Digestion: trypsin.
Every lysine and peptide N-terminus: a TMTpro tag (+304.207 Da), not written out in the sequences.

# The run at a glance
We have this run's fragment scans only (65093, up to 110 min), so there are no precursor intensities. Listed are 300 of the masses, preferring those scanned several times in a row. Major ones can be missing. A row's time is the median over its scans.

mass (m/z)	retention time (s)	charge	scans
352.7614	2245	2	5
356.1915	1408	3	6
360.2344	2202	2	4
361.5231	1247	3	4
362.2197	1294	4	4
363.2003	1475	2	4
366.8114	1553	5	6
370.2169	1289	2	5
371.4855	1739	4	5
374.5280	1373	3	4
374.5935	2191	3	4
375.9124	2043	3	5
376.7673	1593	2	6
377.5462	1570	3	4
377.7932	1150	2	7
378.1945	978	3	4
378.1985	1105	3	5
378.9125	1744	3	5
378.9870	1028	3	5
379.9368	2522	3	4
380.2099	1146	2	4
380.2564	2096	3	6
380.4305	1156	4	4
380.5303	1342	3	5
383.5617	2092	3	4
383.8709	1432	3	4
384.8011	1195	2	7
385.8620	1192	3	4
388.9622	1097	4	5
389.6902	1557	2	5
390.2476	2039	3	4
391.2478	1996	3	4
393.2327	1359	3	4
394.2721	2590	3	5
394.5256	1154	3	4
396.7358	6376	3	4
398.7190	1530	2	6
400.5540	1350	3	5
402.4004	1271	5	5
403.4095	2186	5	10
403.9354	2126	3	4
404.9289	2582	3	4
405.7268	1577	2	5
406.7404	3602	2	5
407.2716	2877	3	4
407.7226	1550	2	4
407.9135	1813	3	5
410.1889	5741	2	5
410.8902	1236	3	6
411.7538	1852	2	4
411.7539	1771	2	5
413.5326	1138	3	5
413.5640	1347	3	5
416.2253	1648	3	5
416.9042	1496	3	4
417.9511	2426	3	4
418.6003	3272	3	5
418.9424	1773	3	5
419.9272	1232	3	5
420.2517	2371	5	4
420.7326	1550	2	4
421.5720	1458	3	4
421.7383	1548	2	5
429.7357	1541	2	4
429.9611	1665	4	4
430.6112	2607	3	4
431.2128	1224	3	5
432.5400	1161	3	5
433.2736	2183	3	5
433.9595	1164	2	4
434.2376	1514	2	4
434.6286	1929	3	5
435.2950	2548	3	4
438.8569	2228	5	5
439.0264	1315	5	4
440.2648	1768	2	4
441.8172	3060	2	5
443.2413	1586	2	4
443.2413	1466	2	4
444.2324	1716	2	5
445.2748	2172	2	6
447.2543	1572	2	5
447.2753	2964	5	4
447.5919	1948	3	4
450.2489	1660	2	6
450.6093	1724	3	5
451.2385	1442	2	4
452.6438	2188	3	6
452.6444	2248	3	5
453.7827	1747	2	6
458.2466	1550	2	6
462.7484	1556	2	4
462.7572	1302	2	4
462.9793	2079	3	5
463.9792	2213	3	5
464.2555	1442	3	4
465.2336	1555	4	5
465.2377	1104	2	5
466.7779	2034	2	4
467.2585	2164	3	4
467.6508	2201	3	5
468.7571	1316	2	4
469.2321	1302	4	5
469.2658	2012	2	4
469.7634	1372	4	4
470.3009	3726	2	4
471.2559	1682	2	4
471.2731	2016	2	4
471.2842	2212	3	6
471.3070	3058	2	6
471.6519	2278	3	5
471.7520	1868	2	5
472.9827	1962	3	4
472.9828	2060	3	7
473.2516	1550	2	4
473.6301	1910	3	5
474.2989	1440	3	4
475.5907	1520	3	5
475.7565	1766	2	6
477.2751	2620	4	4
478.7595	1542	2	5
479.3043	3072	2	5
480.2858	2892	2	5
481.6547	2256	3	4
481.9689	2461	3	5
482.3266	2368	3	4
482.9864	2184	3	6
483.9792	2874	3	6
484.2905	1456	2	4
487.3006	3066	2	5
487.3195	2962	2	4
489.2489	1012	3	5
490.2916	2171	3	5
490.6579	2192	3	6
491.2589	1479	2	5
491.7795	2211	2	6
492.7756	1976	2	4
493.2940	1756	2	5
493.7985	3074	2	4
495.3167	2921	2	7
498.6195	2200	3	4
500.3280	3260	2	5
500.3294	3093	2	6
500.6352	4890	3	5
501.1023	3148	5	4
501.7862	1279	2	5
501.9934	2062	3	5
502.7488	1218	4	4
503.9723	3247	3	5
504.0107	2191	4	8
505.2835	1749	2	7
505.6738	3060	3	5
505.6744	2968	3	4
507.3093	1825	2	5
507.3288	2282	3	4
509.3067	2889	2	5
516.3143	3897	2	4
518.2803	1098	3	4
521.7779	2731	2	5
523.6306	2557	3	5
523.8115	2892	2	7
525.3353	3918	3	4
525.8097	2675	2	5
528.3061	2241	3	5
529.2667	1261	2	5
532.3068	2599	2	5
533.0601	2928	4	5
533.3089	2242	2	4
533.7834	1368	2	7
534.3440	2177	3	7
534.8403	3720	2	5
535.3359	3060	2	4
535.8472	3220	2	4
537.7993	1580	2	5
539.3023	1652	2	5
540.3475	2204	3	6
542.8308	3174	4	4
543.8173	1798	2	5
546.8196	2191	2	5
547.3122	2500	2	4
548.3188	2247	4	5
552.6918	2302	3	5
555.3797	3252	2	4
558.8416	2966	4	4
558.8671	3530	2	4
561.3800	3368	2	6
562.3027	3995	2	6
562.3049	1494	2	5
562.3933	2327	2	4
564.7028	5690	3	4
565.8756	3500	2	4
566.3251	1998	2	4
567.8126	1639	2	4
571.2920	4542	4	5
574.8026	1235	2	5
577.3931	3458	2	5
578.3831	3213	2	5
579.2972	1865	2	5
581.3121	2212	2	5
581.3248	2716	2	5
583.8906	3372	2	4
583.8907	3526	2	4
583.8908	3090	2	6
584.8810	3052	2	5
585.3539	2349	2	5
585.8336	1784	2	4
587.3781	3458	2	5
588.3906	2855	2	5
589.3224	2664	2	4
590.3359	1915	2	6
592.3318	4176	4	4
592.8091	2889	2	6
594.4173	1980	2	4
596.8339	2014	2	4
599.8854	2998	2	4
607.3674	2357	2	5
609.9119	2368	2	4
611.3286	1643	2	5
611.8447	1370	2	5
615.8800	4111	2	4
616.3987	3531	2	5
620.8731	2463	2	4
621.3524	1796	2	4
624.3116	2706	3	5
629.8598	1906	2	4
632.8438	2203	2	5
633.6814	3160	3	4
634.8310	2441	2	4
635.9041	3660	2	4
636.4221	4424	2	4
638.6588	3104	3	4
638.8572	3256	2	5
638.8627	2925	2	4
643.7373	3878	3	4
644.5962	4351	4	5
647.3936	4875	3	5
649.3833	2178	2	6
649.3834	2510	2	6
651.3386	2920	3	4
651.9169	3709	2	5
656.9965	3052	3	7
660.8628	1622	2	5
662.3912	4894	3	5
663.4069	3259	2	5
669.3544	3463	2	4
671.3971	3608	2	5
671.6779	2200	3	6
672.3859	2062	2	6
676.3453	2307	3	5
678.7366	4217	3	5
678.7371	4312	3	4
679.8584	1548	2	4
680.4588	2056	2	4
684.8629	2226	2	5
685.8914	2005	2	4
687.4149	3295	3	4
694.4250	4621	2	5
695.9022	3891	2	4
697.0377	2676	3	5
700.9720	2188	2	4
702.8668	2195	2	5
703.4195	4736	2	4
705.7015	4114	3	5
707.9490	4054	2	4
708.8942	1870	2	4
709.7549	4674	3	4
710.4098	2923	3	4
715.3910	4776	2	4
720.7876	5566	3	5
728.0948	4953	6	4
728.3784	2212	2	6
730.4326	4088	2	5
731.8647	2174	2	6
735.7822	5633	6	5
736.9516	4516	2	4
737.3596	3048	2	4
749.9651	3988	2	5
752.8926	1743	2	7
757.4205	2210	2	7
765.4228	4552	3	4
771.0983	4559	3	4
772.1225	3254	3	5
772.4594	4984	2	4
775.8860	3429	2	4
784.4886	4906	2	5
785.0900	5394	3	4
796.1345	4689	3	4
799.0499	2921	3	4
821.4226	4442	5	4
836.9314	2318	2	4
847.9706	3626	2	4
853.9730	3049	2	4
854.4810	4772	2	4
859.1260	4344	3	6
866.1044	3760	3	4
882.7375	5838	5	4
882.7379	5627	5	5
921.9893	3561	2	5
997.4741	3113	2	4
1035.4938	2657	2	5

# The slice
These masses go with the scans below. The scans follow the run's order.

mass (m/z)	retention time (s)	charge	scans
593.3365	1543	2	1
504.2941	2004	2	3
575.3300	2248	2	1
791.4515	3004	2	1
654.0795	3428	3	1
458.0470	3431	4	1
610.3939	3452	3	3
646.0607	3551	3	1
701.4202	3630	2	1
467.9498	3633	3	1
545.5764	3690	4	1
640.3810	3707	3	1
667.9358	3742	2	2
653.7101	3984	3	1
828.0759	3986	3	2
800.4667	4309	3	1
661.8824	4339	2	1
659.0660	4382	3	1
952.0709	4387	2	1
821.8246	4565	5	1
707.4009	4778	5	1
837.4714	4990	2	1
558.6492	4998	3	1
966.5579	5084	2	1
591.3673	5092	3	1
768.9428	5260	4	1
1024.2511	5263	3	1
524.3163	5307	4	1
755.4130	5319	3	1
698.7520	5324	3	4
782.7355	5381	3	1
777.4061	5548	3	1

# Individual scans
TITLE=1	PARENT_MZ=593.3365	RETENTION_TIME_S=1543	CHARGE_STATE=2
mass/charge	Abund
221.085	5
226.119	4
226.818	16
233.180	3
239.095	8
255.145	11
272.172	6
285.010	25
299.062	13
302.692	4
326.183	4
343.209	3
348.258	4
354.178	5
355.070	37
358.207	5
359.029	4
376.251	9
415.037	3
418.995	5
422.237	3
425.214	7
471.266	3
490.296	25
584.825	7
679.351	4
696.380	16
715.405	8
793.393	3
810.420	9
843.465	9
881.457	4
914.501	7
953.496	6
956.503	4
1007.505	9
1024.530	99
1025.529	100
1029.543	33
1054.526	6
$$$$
Candidate sequences:
1. ANPQQAPR | firm
Assigned peaks: y2-NH3 at 255.145 | y2 at 272.172 | y3-NH3 at 326.183 | y3 at 343.209 | a1 at 348.258 | internal PQQ at 354.178 | b1 at 376.251 | internal PQQA at 425.214 | y4 at 471.266 | b2 at 490.296 | precursor-NH3++ at 584.825 | y6-NH3 at 679.351 | y6 at 696.380 | b4 at 715.405 | y7-NH3 at 793.393 | y7 at 810.420 | b5 at 843.465 | b6 at 914.501

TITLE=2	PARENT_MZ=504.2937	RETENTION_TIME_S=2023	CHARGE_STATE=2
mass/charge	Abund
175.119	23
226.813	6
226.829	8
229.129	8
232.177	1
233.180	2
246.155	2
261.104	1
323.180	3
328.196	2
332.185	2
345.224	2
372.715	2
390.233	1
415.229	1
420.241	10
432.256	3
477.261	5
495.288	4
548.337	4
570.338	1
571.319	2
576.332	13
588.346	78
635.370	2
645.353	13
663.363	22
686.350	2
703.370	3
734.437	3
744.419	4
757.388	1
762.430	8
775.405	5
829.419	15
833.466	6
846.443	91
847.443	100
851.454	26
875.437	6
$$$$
Candidate sequences:
1. DGVSVAR | firm
Assigned peaks: y1 at 175.119 | y2-NH3 at 229.129 | y2 at 246.155 | y3-NH3 at 328.196 | y3 at 345.224 | y4-NH3 at 415.229 | b1 at 420.241 | y4 at 432.256 | b2 at 477.261 | precursor-H2O++ at 495.288 | a3 at 548.337 | y6-H2O at 570.338 | y6-NH3 at 571.319 | b3 at 576.332 | y6 at 588.346 | a4 at 635.370 | b4-H2O at 645.353 | b4 at 663.363 | a5 at 734.437 | b5-H2O at 744.419 | b5 at 762.430 | b6 at 833.466

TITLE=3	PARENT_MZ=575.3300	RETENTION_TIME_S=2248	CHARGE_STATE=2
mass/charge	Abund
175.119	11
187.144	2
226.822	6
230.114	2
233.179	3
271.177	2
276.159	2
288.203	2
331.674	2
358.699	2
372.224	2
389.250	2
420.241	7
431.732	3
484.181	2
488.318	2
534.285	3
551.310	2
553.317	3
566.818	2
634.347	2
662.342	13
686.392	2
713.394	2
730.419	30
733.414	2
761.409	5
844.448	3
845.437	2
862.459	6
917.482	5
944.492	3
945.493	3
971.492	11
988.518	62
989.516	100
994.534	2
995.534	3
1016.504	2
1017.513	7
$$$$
Candidate sequences:
1. DNQVTIR | firm
Assigned peaks: y1 at 175.119 | y2-NH3 at 271.177 | y2 at 288.203 | y3-NH3 at 372.224 | y3 at 389.250 | b1 at 420.241 | y4 at 488.318 | b2 at 534.285 | precursor-NH3++ at 566.818 | a3 at 634.347 | b3 at 662.342 | y6-NH3 at 713.394 | y6 at 730.419 | a4 at 733.414 | b4 at 761.409 | b5-H2O at 844.448 | b5-NH3 at 845.437 | b5 at 862.459

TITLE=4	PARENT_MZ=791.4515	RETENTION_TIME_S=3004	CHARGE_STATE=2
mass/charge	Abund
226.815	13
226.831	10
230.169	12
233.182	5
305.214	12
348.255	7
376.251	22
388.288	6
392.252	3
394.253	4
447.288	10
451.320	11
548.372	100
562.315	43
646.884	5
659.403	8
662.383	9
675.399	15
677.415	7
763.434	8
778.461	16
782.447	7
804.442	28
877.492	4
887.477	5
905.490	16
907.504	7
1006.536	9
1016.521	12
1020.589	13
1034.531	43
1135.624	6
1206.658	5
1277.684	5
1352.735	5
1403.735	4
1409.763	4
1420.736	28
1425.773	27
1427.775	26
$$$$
Candidate sequences:
1. AADLETEPK | firm
Assigned peaks: whole tag at 305.214 | a1 at 348.255 | b1 at 376.251 | b2 at 447.288 | y1 at 451.320 | y2 at 548.372 | b3 at 562.315 | y3-H2O at 659.403 | b4 at 675.399 | y3 at 677.415 | y4 at 778.461 | precursor-H2O++ at 782.447 | b5 at 804.442 | a6 at 877.492 | b6-H2O at 887.477 | b6 at 905.490 | y5 at 907.504 | a7 at 1006.536 | b7-H2O at 1016.521 | y6 at 1020.589 | b7 at 1034.531 | y7 at 1135.624 | y8 at 1206.658

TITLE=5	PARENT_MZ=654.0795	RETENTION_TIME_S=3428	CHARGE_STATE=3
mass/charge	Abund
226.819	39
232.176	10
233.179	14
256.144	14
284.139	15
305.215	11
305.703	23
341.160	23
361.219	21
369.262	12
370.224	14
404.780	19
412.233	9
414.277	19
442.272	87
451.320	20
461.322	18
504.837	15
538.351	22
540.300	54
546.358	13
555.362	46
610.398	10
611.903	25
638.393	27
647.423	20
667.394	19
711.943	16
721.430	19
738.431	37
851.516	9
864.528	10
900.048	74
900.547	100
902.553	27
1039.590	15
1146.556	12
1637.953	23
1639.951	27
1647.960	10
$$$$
Candidate sequences:
1. KAISTIAESK | firm
Assigned peaks: whole tag at 305.215 | b1++ at 369.262 | b2++ at 404.780 | y1 at 451.320 | b3++ at 461.322 | b4++ at 504.837 | y2 at 538.351 | b5-H2O++ at 546.358 | b5++ at 555.362 | b6++ at 611.903 | b7++ at 647.423 | y3 at 667.394 | b8++ at 711.943 | y4 at 738.431 | y5 at 851.516 | y7 at 1039.590

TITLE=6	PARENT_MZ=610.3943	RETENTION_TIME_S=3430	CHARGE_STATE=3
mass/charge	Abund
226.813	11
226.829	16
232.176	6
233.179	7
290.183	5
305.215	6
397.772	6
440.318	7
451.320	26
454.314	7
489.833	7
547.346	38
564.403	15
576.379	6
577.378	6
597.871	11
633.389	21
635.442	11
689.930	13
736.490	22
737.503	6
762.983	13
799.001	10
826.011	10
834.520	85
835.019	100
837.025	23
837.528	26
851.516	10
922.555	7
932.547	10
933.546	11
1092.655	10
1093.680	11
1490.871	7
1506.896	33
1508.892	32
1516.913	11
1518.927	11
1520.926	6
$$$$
Candidate sequences:
1. KGLADTALK | firm
Assigned peaks: whole tag at 305.215 | b2++ at 397.772 | y1 at 451.320 | b3++ at 454.314 | b4++ at 489.833 | b5++ at 547.346 | y2 at 564.403 | b6++ at 597.871 | b7++ at 633.389 | y3 at 635.442 | b8++ at 689.930 | y4 at 736.490 | y5 at 851.516 | y6 at 922.555 | y8 at 1092.655 | b5 at 1093.680

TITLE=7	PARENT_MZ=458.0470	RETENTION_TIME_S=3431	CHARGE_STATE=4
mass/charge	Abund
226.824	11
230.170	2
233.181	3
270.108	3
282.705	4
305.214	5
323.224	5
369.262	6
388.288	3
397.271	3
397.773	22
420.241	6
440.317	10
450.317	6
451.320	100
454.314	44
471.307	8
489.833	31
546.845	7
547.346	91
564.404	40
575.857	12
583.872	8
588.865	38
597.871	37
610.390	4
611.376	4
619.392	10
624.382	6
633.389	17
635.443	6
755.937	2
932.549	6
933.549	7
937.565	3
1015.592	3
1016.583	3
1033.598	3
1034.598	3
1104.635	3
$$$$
The same neutral mass as scan 6, at another charge and at about the same time. Recurring here: that scan's b3++, b4++, b5++, b6++, b7++, y1, y2 and y3.
Candidate sequences:
1. KGLADTALK | firm
Assigned peaks: y2++ at 282.705 | whole tag at 305.214 | b1++ at 369.262 | b2++ at 397.773 | y1 at 451.320 | b3++ at 454.314 | b4++ at 489.833 | b5++ at 547.346 | y2 at 564.404 | b6-H2O++ at 588.865 | b6++ at 597.871 | precursor+++ at 610.390 | b7-H2O++ at 624.382 | b7++ at 633.389 | y3 at 635.443

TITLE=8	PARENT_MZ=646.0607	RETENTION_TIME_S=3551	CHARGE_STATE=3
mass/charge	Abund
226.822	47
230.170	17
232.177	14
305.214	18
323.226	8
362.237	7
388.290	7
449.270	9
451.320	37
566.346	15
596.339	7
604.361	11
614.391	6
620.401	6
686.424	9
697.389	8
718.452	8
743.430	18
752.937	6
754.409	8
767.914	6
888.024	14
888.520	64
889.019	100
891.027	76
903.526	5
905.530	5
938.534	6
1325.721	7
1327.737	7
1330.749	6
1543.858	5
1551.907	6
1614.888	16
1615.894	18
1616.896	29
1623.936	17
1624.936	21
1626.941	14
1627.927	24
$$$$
Candidate sequences:
1. GSFTGALKDK | firm
Assigned peaks: whole tag at 305.214 | b1 at 362.237 | b2 at 449.270 | y1 at 451.320 | y2 at 566.346 | b3 at 596.339 | y6++ at 620.401 | b4 at 697.389 | b9++ at 743.430 | b5 at 754.409 | b7 at 938.534

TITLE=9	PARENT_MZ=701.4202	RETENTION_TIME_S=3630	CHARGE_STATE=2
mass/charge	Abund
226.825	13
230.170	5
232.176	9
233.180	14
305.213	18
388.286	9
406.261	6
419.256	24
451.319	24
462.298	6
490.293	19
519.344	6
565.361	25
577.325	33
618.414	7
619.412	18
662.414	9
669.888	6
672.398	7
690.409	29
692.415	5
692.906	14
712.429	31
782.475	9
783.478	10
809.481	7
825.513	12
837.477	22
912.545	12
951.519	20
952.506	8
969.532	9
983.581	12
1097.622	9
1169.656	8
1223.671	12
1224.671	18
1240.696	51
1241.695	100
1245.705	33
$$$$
Candidate sequences:
1. NASLFNK | firm
Assigned peaks: whole tag at 305.213 | b1 at 419.256 | y1 at 451.319 | a2 at 462.298 | b2 at 490.293 | y2 at 565.361 | b3 at 577.325 | a4 at 662.414 | b4-H2O at 672.398 | b4 at 690.409 | precursor-H2O++ at 692.415 | precursor-NH3++ at 692.906 | y3 at 712.429 | a5 at 809.481 | y4 at 825.513 | b5 at 837.477 | y5 at 912.545 | b6 at 951.519 | y6 at 983.581

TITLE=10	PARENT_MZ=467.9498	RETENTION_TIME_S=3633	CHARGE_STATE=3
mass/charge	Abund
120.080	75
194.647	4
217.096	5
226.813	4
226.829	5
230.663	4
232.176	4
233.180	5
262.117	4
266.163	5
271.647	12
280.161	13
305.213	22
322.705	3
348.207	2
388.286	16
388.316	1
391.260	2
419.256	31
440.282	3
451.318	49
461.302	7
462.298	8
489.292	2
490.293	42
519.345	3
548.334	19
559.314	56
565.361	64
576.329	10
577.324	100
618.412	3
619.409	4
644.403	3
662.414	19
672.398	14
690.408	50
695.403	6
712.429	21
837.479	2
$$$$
The same neutral mass as scan 9, in a different charge state and at about the same time. Shared peaks include that scan's b1, b2, b3, b4, b5, y1, y2 and y3.
Candidate sequences:
1. NASLFNK | firm
Assigned peaks: F immonium at 120.080 | internal FN at 262.117 | whole tag at 305.213 | y3-NH3++ at 348.207 | a1 at 391.260 | b1 at 419.256 | y1 at 451.318 | a2 at 462.298 | b2 at 490.293 | y2-NH3 at 548.334 | b3-H2O at 559.314 | y2 at 565.361 | b3 at 577.324 | a4 at 662.414 | b4-H2O at 672.398 | b4 at 690.408 | y3-NH3 at 695.403 | y3 at 712.429 | b5 at 837.479

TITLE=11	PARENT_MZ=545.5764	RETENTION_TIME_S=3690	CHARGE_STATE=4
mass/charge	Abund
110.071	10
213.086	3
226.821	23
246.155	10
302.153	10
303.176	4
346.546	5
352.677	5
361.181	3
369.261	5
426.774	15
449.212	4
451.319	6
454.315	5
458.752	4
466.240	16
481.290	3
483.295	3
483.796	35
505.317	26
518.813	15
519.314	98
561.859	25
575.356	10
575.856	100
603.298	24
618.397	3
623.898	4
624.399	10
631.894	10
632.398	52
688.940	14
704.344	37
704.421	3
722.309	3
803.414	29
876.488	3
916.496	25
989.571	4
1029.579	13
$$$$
Candidate sequences:
1. KDNAIILVTHYQR | firm
Assigned peaks: H immonium at 110.071 | y4++ at 302.153 | y2 at 303.176 | y5++ at 352.677 | b1++ at 369.261 | b2++ at 426.774 | y3-NH3 at 449.212 | y7++ at 458.752 | y3 at 466.240 | b3++ at 483.796 | b4++ at 519.314 | b5++ at 575.856 | y4 at 603.298 | b6++ at 632.398 | b7++ at 688.940 | y5 at 704.344 | y6 at 803.414 | y7 at 916.496 | y8 at 1029.579

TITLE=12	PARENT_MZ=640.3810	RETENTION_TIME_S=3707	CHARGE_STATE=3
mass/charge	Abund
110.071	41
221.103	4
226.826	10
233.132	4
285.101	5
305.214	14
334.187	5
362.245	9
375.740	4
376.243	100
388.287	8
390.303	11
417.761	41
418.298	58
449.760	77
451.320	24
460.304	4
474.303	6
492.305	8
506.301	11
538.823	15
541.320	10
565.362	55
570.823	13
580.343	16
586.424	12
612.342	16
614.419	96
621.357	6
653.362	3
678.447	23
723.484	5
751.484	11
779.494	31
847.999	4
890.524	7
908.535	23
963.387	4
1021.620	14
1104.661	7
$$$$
Candidate sequences:
1. IPVHM[+15.9949]IETINK | firm
Assigned peaks: H immonium at 110.071 | internal HM[+15.9949] at 285.101 | whole tag at 305.214 | internal PVH at 334.187 | b4++ at 376.243 | a1 at 390.303 | b1 at 418.298 | b5++ at 449.760 | y1 at 451.320 | b6++ at 506.301 | y2 at 565.362 | b7++ at 570.823 | a3 at 586.424 | b8-H2O++ at 612.342 | b3 at 614.419 | y8-CH4SO++ at 621.357 | y8++ at 653.362 | y3 at 678.447 | a4 at 723.484 | b4 at 751.484 | y4 at 779.494 | y5-H2O at 890.524 | y5 at 908.535 | y6 at 1021.620 | y7-CH4SO at 1104.661

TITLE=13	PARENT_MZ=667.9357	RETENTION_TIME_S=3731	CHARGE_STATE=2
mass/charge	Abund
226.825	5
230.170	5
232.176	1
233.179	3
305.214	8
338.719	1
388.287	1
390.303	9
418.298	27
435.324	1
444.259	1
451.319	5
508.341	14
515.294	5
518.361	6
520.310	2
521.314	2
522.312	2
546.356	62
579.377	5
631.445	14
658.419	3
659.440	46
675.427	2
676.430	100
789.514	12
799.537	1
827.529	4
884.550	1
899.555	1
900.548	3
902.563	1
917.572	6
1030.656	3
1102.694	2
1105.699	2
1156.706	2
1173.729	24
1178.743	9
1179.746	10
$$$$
Candidate sequences:
1. LQIPAGK | firm
Assigned peaks: whole tag at 305.214 | y4++ at 338.719 | a1 at 390.303 | b1 at 418.298 | y1 at 451.319 | y2 at 508.341 | a2 at 518.361 | b2 at 546.356 | y3 at 579.377 | a3 at 631.445 | y4-H2O at 658.419 | b3 at 659.440 | y4 at 676.430 | y5 at 789.514 | a5 at 799.537 | b5 at 827.529 | b6 at 884.550 | y6-NH3 at 900.548 | y6 at 917.572

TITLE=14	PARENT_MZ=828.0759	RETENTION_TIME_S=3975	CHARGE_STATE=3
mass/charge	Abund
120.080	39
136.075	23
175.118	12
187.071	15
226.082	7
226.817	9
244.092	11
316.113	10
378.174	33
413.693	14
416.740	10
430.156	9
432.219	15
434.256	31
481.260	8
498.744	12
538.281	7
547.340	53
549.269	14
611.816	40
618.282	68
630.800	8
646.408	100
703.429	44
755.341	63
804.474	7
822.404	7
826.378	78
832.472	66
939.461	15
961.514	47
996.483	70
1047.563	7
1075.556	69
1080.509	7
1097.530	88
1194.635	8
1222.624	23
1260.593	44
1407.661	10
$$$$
Candidate sequences:
1. ELVGEENFYTGIAHGEQER | firm
Assigned peaks: F immonium at 120.080 | Y immonium at 136.075 | y1 at 175.118 | internal GE at 187.071 | internal EN-H2O at 226.082 | internal EN at 244.092 | internal GEE at 316.113 | y6++ at 378.174 | y7++ at 413.693 | internal GEEN at 430.156 | y3 at 432.219 | b1 at 434.256 | y9++ at 498.744 | b2 at 547.340 | y10++ at 549.269 | y5 at 618.282 | y11++ at 630.800 | b3 at 646.408 | b4 at 703.429 | y6 at 755.341 | a5 at 804.474 | precursor-NH3+++ at 822.404 | y7 at 826.378 | b5 at 832.472 | y8 at 939.461 | b6 at 961.514 | y9 at 996.483 | a7 at 1047.563 | b7 at 1075.556 | y10-NH3 at 1080.509 | y10 at 1097.530 | a8 at 1194.635 | b8 at 1222.624 | y11 at 1260.593 | y12 at 1407.661

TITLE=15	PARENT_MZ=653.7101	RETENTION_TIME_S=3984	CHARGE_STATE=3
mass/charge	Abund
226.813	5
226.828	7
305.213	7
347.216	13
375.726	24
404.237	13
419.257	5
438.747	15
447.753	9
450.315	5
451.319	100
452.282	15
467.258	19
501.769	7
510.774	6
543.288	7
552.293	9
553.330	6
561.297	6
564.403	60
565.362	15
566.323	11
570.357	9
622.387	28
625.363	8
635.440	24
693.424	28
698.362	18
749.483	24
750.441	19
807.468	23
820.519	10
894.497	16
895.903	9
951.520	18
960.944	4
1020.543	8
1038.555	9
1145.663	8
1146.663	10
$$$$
Candidate sequences:
1. FLGAGGSGSTANAIK | firm
Assigned peaks: whole tag at 305.213 | y1 at 451.319 | b1 at 452.282 | y2 at 564.403 | b2 at 565.362 | b3 at 622.387 | y3 at 635.440 | b4 at 693.424 | y4 at 749.483 | b5 at 750.441 | b6 at 807.468 | y5 at 820.519 | b7 at 894.497 | b8 at 951.520 | b9-H2O at 1020.543 | b9 at 1038.555

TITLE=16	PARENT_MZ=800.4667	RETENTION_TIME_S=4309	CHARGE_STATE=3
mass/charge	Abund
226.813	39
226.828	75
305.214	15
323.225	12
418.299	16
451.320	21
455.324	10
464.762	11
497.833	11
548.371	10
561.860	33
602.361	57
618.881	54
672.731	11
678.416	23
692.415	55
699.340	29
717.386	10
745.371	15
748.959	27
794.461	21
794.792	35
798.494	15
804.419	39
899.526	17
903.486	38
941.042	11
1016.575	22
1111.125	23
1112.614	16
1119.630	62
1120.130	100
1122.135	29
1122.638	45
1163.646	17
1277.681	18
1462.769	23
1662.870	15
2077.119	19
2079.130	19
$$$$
Candidate sequences:
1. KSLGQNFLVSDTVINR | firm
Assigned peaks: whole tag at 305.214 | b4++ at 497.833 | b5++ at 561.860 | y5 at 602.361 | b6++ at 618.881 | b7++ at 692.415 | y6 at 717.386 | b8++ at 748.959 | precursor-H2O+++ at 794.461 | precursor-NH3+++ at 794.792 | b9++ at 798.494 | y7 at 804.419 | b11++ at 899.526 | y8 at 903.486 | b12-H2O++ at 941.042 | y9 at 1016.575 | y10 at 1163.646 | y11 at 1277.681 | y13 at 1462.769 | y15 at 1662.870

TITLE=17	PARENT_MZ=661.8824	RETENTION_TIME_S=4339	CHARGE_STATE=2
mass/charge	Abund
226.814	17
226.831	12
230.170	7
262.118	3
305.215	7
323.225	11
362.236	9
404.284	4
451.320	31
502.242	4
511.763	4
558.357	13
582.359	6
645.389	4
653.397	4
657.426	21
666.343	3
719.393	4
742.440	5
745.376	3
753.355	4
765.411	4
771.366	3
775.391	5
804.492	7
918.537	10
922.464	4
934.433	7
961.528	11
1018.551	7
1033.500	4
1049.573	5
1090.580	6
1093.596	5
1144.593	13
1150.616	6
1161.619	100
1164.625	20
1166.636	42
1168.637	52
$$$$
Candidate sequences:
1. GPVVFNMVR | firm
Assigned peaks: whole tag at 305.215 | b1 at 362.236 | y4-NH3 at 502.242 | b3 at 558.357 | b4 at 657.426 | y5 at 666.343 | y6 at 765.411 | b5 at 804.492 | b6 at 918.537 | y8 at 961.528 | b7 at 1049.573
Another precursor seems to contribute: M[+15.9949]MTSYVIGQAMK, charge 3, m/z 662.02; its peaks: y1 at 451.320 | y2 at 582.359 | y3 at 653.397 | b4 at 771.366 | b5 at 934.433 | b6 at 1033.500

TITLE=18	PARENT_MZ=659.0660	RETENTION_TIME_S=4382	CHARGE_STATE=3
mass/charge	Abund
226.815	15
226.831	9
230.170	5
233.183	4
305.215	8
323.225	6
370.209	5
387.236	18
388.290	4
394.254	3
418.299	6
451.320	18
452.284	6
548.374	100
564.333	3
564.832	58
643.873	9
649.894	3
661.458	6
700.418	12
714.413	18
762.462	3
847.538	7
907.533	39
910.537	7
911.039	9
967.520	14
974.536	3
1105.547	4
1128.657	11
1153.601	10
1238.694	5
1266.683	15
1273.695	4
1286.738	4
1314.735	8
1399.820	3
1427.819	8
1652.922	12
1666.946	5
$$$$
Candidate sequences:
1. FKEDWIPK | firm
Assigned peaks: whole tag at 305.215 | y1 at 451.320 | b1 at 452.284 | y2 at 548.374 | b4++ at 564.832 | y3 at 661.458 | b6++ at 714.413 | y7++ at 762.462 | y4 at 847.538 | b4 at 1128.657 | a5 at 1286.738 | b5 at 1314.735 | a6 at 1399.820 | b6 at 1427.819

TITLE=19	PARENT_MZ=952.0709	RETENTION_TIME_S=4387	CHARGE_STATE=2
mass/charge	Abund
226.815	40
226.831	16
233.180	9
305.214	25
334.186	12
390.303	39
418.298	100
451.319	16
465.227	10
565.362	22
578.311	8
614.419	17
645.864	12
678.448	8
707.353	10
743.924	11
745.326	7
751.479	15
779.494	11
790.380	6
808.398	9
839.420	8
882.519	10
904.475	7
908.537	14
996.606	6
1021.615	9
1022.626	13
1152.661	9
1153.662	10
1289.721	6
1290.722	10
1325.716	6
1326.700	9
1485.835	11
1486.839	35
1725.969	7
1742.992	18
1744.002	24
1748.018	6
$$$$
Relative to scan 12, the neutral mass is about 15.99 Da lighter. Recurring here: scan 12's b3, b4, y1, y2, y3, y4, y5 and y6.
Candidate sequences:
1. IPVHMIETINK | firm
Assigned peaks: whole tag at 305.214 | internal PVH at 334.186 | a1 at 390.303 | b1 at 418.298 | y1 at 451.319 | internal PVHM at 465.227 | y2 at 565.362 | internal PVHMI at 578.311 | b3 at 614.419 | y3 at 678.448 | internal PVHMIE at 707.353 | b4 at 751.479 | y4 at 779.494 | b5 at 882.519 | y5 at 908.537 | y6 at 1021.615 | y7 at 1152.661 | y7 M+1 at 1153.662 | y8 at 1289.721 | y10 at 1485.835

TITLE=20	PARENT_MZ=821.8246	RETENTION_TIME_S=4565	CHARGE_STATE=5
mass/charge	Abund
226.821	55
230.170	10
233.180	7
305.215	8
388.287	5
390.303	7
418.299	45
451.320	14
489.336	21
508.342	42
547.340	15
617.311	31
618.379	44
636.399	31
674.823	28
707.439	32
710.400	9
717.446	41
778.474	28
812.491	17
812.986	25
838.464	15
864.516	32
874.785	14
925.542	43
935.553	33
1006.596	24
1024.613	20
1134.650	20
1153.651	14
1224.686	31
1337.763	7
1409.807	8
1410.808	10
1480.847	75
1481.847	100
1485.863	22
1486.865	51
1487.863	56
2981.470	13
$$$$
Candidate sequences: unassigned
Several fragments fit a peptide of similar m/z: LAEVFAAQGK, charge 2, m/z 821.49; its peaks: y1 at 451.320 | b2 at 489.336 | y2 at 508.342 | b3 at 618.379 | y3 at 636.399 | y4 at 707.439 | b4 at 717.446 | y5 at 778.474 | b5 at 864.516 | y6 at 925.542 | b6 at 935.553 | b7 at 1006.596 | y7 at 1024.613 | b8 at 1134.650 | y8 at 1153.651 | y9 at 1224.686

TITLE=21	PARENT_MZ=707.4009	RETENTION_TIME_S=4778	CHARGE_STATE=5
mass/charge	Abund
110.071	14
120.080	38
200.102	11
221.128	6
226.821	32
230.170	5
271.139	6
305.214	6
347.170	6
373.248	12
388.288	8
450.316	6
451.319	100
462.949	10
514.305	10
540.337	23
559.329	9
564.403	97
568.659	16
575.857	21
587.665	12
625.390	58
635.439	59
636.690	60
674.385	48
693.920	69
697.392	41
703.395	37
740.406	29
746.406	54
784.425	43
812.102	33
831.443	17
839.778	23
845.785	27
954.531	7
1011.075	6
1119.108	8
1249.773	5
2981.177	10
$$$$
Candidate sequences: unassigned

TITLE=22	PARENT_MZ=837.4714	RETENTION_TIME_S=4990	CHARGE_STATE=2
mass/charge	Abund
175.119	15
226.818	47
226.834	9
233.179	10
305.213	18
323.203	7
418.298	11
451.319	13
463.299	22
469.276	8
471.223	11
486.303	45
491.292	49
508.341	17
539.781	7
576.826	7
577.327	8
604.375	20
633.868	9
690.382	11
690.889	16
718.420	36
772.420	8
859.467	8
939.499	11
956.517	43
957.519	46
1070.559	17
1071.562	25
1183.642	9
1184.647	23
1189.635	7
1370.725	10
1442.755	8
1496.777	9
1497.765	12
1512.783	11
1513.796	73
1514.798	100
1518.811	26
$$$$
Candidate sequences:
1. WINPPFEPTIR | firm
Assigned peaks: y1 at 175.119 | whole tag at 305.213 | a1 at 463.299 | y4-NH3 at 469.276 | internal PPFE at 471.223 | y4 at 486.303 | b1 at 491.292 | b2 at 604.375 | b3 at 718.420 | y7 at 859.467 | y8-NH3 at 939.499 | y8 at 956.517 | y8 M+1 at 957.519 | y9 at 1070.559 | y10 at 1183.642

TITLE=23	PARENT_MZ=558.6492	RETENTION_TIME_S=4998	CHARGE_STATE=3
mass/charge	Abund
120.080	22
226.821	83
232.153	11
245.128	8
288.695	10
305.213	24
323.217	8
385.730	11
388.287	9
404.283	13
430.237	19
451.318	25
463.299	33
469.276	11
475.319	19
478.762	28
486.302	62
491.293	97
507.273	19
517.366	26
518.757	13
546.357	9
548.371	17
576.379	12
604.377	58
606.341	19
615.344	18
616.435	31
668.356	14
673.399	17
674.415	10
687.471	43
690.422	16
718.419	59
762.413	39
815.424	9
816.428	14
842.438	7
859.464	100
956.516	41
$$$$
Same neutral mass as scan 22, in a different charge state and at about the same time. Recurring here: that scan's b1, b2, b3, y4, y7 and y8.
Candidate sequences:
1. WINPPFEPTIR | firm
Assigned peaks: F immonium at 120.080 | internal PF at 245.128 | whole tag at 305.213 | y7++ at 430.237 | a1 at 463.299 | y4-NH3 at 469.276 | y8++ at 478.762 | y4 at 486.302 | b1 at 491.293 | a2 at 576.379 | b2 at 604.377 | y5 at 615.344 | a3 at 690.422 | b3 at 718.419 | y6 at 762.413 | y7-NH3 at 842.438 | y7 at 859.464 | y8 at 956.516

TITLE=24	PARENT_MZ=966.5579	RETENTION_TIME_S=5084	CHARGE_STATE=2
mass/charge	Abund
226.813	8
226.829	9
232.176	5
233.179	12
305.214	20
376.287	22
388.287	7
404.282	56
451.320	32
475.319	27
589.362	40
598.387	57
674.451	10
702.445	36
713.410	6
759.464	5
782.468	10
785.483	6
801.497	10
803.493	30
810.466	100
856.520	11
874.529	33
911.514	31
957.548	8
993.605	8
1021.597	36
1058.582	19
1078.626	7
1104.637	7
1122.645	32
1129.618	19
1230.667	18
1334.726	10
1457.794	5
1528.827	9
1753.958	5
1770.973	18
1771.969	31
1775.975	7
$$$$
Candidate sequences:
1. VANLTAFTPDFK | firm
Assigned peaks: whole tag at 305.214 | a1 at 376.287 | b1 at 404.282 | y1 at 451.320 | b2 at 475.319 | b3 at 589.362 | y2 at 598.387 | a4 at 674.451 | b4 at 702.445 | y3 at 713.410 | b5-H2O at 785.483 | b5 at 803.493 | y4 at 810.466 | b6-H2O at 856.520 | b6 at 874.529 | y5 at 911.514 | precursor-H2O++ at 957.548 | a7 at 993.605 | b7 at 1021.597 | y6 at 1058.582 | b8-H2O at 1104.637 | b8 at 1122.645 | y7 at 1129.618 | y8 at 1230.667 | b10 at 1334.726 | y10 at 1457.794 | y11 at 1528.827

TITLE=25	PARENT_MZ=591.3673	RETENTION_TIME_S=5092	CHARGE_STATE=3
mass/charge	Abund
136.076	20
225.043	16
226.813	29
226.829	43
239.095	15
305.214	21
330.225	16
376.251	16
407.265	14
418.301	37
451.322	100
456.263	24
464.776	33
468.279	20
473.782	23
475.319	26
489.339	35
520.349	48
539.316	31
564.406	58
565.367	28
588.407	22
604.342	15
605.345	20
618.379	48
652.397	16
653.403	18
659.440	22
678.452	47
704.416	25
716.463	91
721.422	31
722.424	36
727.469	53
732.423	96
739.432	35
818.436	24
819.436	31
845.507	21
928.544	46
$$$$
Candidate sequences:
1. LAENLTVYLK | firm
Assigned peaks: Y immonium at 136.076 | whole tag at 305.214 | b1 at 418.301 | y1 at 451.322 | b2 at 489.339 | y2 at 564.406 | b3 at 618.379 | y3 at 727.469 | b4 at 732.423 | b5 at 845.507 | b6-H2O at 928.544

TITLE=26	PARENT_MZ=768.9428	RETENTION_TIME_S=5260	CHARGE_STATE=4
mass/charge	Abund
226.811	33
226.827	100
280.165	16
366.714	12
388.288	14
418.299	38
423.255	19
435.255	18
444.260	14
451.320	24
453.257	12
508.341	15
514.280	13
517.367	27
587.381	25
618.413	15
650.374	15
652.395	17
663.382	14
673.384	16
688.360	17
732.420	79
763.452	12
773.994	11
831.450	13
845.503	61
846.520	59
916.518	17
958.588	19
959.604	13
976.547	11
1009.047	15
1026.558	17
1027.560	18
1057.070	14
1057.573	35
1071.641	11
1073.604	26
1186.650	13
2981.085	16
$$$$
Candidate sequences:
1. IVTLDIPGKPWDTPQLAAELER via the M+2 peak | good
Assigned peaks: b1 at 418.299 | b2 at 517.367 | internal PGK at 587.381 | b3 at 618.413 | y6 at 688.360 | b5 at 846.520 | b6 at 959.604 | y9 at 1026.558 | y9 M+1 at 1027.560

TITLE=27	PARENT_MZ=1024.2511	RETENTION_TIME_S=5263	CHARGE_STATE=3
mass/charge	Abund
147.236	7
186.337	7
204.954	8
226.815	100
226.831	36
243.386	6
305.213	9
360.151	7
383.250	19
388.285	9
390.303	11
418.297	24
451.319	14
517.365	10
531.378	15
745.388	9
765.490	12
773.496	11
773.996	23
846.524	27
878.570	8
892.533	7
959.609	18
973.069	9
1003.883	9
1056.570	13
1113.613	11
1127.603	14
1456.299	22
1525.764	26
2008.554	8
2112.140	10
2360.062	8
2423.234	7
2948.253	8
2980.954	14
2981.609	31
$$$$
Candidate sequences:
1. IVTLDIPGKPWDTPQLAAELER | good
Assigned peaks: whole tag at 305.213 | a1 at 390.303 | b1 at 418.297 | b2 at 517.365 | b9++ at 773.496 | b5 at 846.524 | b6 at 959.609 | y16++ at 1056.570 | y10 at 1127.603 | y13 at 1525.764 | y16 at 2112.140

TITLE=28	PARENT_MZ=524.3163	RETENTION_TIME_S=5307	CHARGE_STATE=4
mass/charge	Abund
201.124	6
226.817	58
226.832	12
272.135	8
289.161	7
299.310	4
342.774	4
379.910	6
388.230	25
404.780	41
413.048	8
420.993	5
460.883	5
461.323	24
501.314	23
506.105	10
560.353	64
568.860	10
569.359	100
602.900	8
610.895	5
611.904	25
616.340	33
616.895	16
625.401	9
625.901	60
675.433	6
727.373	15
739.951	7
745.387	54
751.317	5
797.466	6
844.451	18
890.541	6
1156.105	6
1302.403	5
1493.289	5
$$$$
Candidate sequences:
1. AKLESLVEDLVNR | firm
Assigned peaks: internal SL at 201.124 | y2-NH3 at 272.135 | y2 at 289.161 | y3 at 388.230 | b2++ at 404.780 | b3++ at 461.323 | y4 at 501.314 | b5-H2O++ at 560.353 | b5++ at 569.359 | y5 at 616.340 | b6-H2O++ at 616.895 | b6++ at 625.901 | b7++ at 675.433 | y6-H2O at 727.373 | b8++ at 739.951 | y6 at 745.387 | b9++ at 797.466 | y7 at 844.451

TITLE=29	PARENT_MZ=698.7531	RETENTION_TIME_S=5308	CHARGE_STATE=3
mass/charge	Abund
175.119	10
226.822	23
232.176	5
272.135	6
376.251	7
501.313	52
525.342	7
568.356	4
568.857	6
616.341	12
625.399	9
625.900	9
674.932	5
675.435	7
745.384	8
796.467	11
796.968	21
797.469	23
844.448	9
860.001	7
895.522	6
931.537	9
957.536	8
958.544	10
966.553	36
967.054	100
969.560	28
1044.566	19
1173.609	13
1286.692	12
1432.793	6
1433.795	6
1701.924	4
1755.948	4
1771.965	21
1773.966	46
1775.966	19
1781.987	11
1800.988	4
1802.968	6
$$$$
The same neutral mass as scan 28, in a different charge state and at about the same time. Recurring here: scan 28's b6++, b7++, b9++, y4, y5, y6 and y7.
Candidate sequences:
1. AKLESLVEDLVNR | firm
Assigned peaks: y1 at 175.119 | y2-NH3 at 272.135 | b1 at 376.251 | y4 at 501.313 | y5 at 616.341 | b6++ at 625.900 | b7++ at 675.435 | y6 at 745.384 | b9++ at 797.469 | y7 at 844.448 | y12++ at 860.001 | y8 at 957.536 | y9 at 1044.566 | y10 at 1173.609 | y11 at 1286.692

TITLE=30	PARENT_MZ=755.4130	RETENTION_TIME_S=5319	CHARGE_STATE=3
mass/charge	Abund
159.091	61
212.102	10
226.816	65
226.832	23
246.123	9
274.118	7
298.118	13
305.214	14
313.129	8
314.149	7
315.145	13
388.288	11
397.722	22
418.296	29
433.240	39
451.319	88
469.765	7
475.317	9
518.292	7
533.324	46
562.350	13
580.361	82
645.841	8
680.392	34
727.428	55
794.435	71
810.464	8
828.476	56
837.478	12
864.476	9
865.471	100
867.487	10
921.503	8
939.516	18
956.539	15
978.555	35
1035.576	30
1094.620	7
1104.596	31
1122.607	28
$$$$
Candidate sequences:
1. LDFNALGSWQTFEK | firm
Assigned peaks: W immonium at 159.091 | internal SW-CO at 246.123 | internal SW at 274.118 | whole tag at 305.214 | internal WQ at 315.145 | b1 at 418.296 | y1 at 451.319 | y5-H2O++ at 469.765 | b2 at 533.324 | y2-H2O at 562.350 | y2 at 580.361 | b3 at 680.392 | y3 at 727.428 | b4 at 794.435 | y4-H2O at 810.464 | y4 at 828.476 | a5 at 837.478 | b5 at 865.471 | y5-NH3 at 939.516 | y5 at 956.539 | b6 at 978.555 | b7 at 1035.576 | a8 at 1094.620 | b8-H2O at 1104.596 | b8 at 1122.607

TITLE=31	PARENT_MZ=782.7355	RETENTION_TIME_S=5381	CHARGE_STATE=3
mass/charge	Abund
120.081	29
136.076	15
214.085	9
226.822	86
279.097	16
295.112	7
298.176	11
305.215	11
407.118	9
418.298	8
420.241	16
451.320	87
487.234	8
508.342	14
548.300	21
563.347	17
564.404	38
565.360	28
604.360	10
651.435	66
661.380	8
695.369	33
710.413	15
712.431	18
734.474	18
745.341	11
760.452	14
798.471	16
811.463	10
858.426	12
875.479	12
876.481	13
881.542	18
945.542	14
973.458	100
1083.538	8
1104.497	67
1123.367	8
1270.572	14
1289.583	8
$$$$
Candidate sequences:
1. DQFYDMPSLFM[+15.9949]SLK | firm
Assigned peaks: F immonium at 120.081 | Y immonium at 136.076 | internal YD at 279.097 | internal FM[+15.9949] at 295.112 | internal PSL at 298.176 | whole tag at 305.215 | b1 at 420.241 | y1 at 451.320 | b2 at 548.300 | y2 at 564.404 | y3 at 651.435 | b3 at 695.369 | y4-CH4SO at 734.474 | y4 at 798.471 | b4 at 858.426 | y5-CH4SO at 881.542 | y5 at 945.542 | b5 at 973.458 | b6 at 1104.497 | b8-H2O at 1270.572

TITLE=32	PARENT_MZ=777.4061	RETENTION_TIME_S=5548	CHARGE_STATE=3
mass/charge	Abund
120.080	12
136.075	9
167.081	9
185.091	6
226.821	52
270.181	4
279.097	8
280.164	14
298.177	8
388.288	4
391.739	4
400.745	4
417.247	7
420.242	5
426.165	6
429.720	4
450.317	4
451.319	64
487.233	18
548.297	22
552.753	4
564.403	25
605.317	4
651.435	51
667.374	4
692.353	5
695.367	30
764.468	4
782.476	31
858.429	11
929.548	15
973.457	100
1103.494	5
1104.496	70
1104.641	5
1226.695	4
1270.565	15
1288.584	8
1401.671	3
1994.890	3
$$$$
Against scan 31, this peptide measures about 15.99 Da lighter. Shared peaks include scan 31's b2, b3, b4, b5, b6, y1, y2 and y3. Moved by the same mass: scan 31's y4 to 782.476, y5 to 929.548.
Candidate sequences:
1. DQFYDMPSLFMSLK | firm
Assigned peaks: F immonium at 120.080 | Y immonium at 136.075 | internal PS-H2O at 167.081 | internal PS at 185.091 | internal YD at 279.097 | internal PSL-H2O at 280.164 | internal PSL at 298.177 | y4++ at 391.739 | b1 at 420.242 | internal FYD at 426.165 | y1 at 451.319 | b2 at 548.297 | y2 at 564.403 | y3 at 651.435 | a3 at 667.374 | b3 at 695.367 | y4-H2O at 764.468 | y4 at 782.476 | b4 at 858.429 | y5 at 929.548 | b5 at 973.457 | b6 at 1104.496 | b8-H2O at 1270.565 | b8 at 1288.584 | b9 at 1401.671

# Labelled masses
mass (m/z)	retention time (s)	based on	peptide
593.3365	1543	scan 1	ANPQQAPR
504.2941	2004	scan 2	DGVSVAR
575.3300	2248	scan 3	DNQVTIR
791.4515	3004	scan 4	AADLETEPK
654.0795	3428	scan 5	KAISTIAESK
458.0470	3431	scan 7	KGLADTALK
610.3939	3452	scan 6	KGLADTALK
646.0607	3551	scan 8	GSFTGALKDK
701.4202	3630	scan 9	NASLFNK
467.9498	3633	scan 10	NASLFNK
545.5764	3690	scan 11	KDNAIILVTHYQR
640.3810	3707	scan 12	IPVHM[+15.9949]IETINK
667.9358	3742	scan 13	LQIPAGK
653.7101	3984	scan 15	FLGAGGSGSTANAIK
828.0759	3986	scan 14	ELVGEENFYTGIAHGEQER
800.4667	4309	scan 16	KSLGQNFLVSDTVINR
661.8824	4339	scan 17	GPVVFNMVR
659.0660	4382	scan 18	FKEDWIPK
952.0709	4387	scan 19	IPVHMIETINK
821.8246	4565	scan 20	not assigned
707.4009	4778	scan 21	not assigned
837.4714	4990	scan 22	WINPPFEPTIR
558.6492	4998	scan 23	WINPPFEPTIR
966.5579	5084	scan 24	VANLTAFTPDFK
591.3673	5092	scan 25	LAENLTVYLK
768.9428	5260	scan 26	IVTLDIPGKPWDTPQLAAELER via the M+2 peak
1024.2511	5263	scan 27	IVTLDIPGKPWDTPQLAAELER
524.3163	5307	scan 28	AKLESLVEDLVNR
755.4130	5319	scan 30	LDFNALGSWQTFEK
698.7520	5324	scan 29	AKLESLVEDLVNR
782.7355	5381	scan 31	DQFYDMPSLFM[+15.9949]SLK
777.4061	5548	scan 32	DQFYDMPSLFMSLK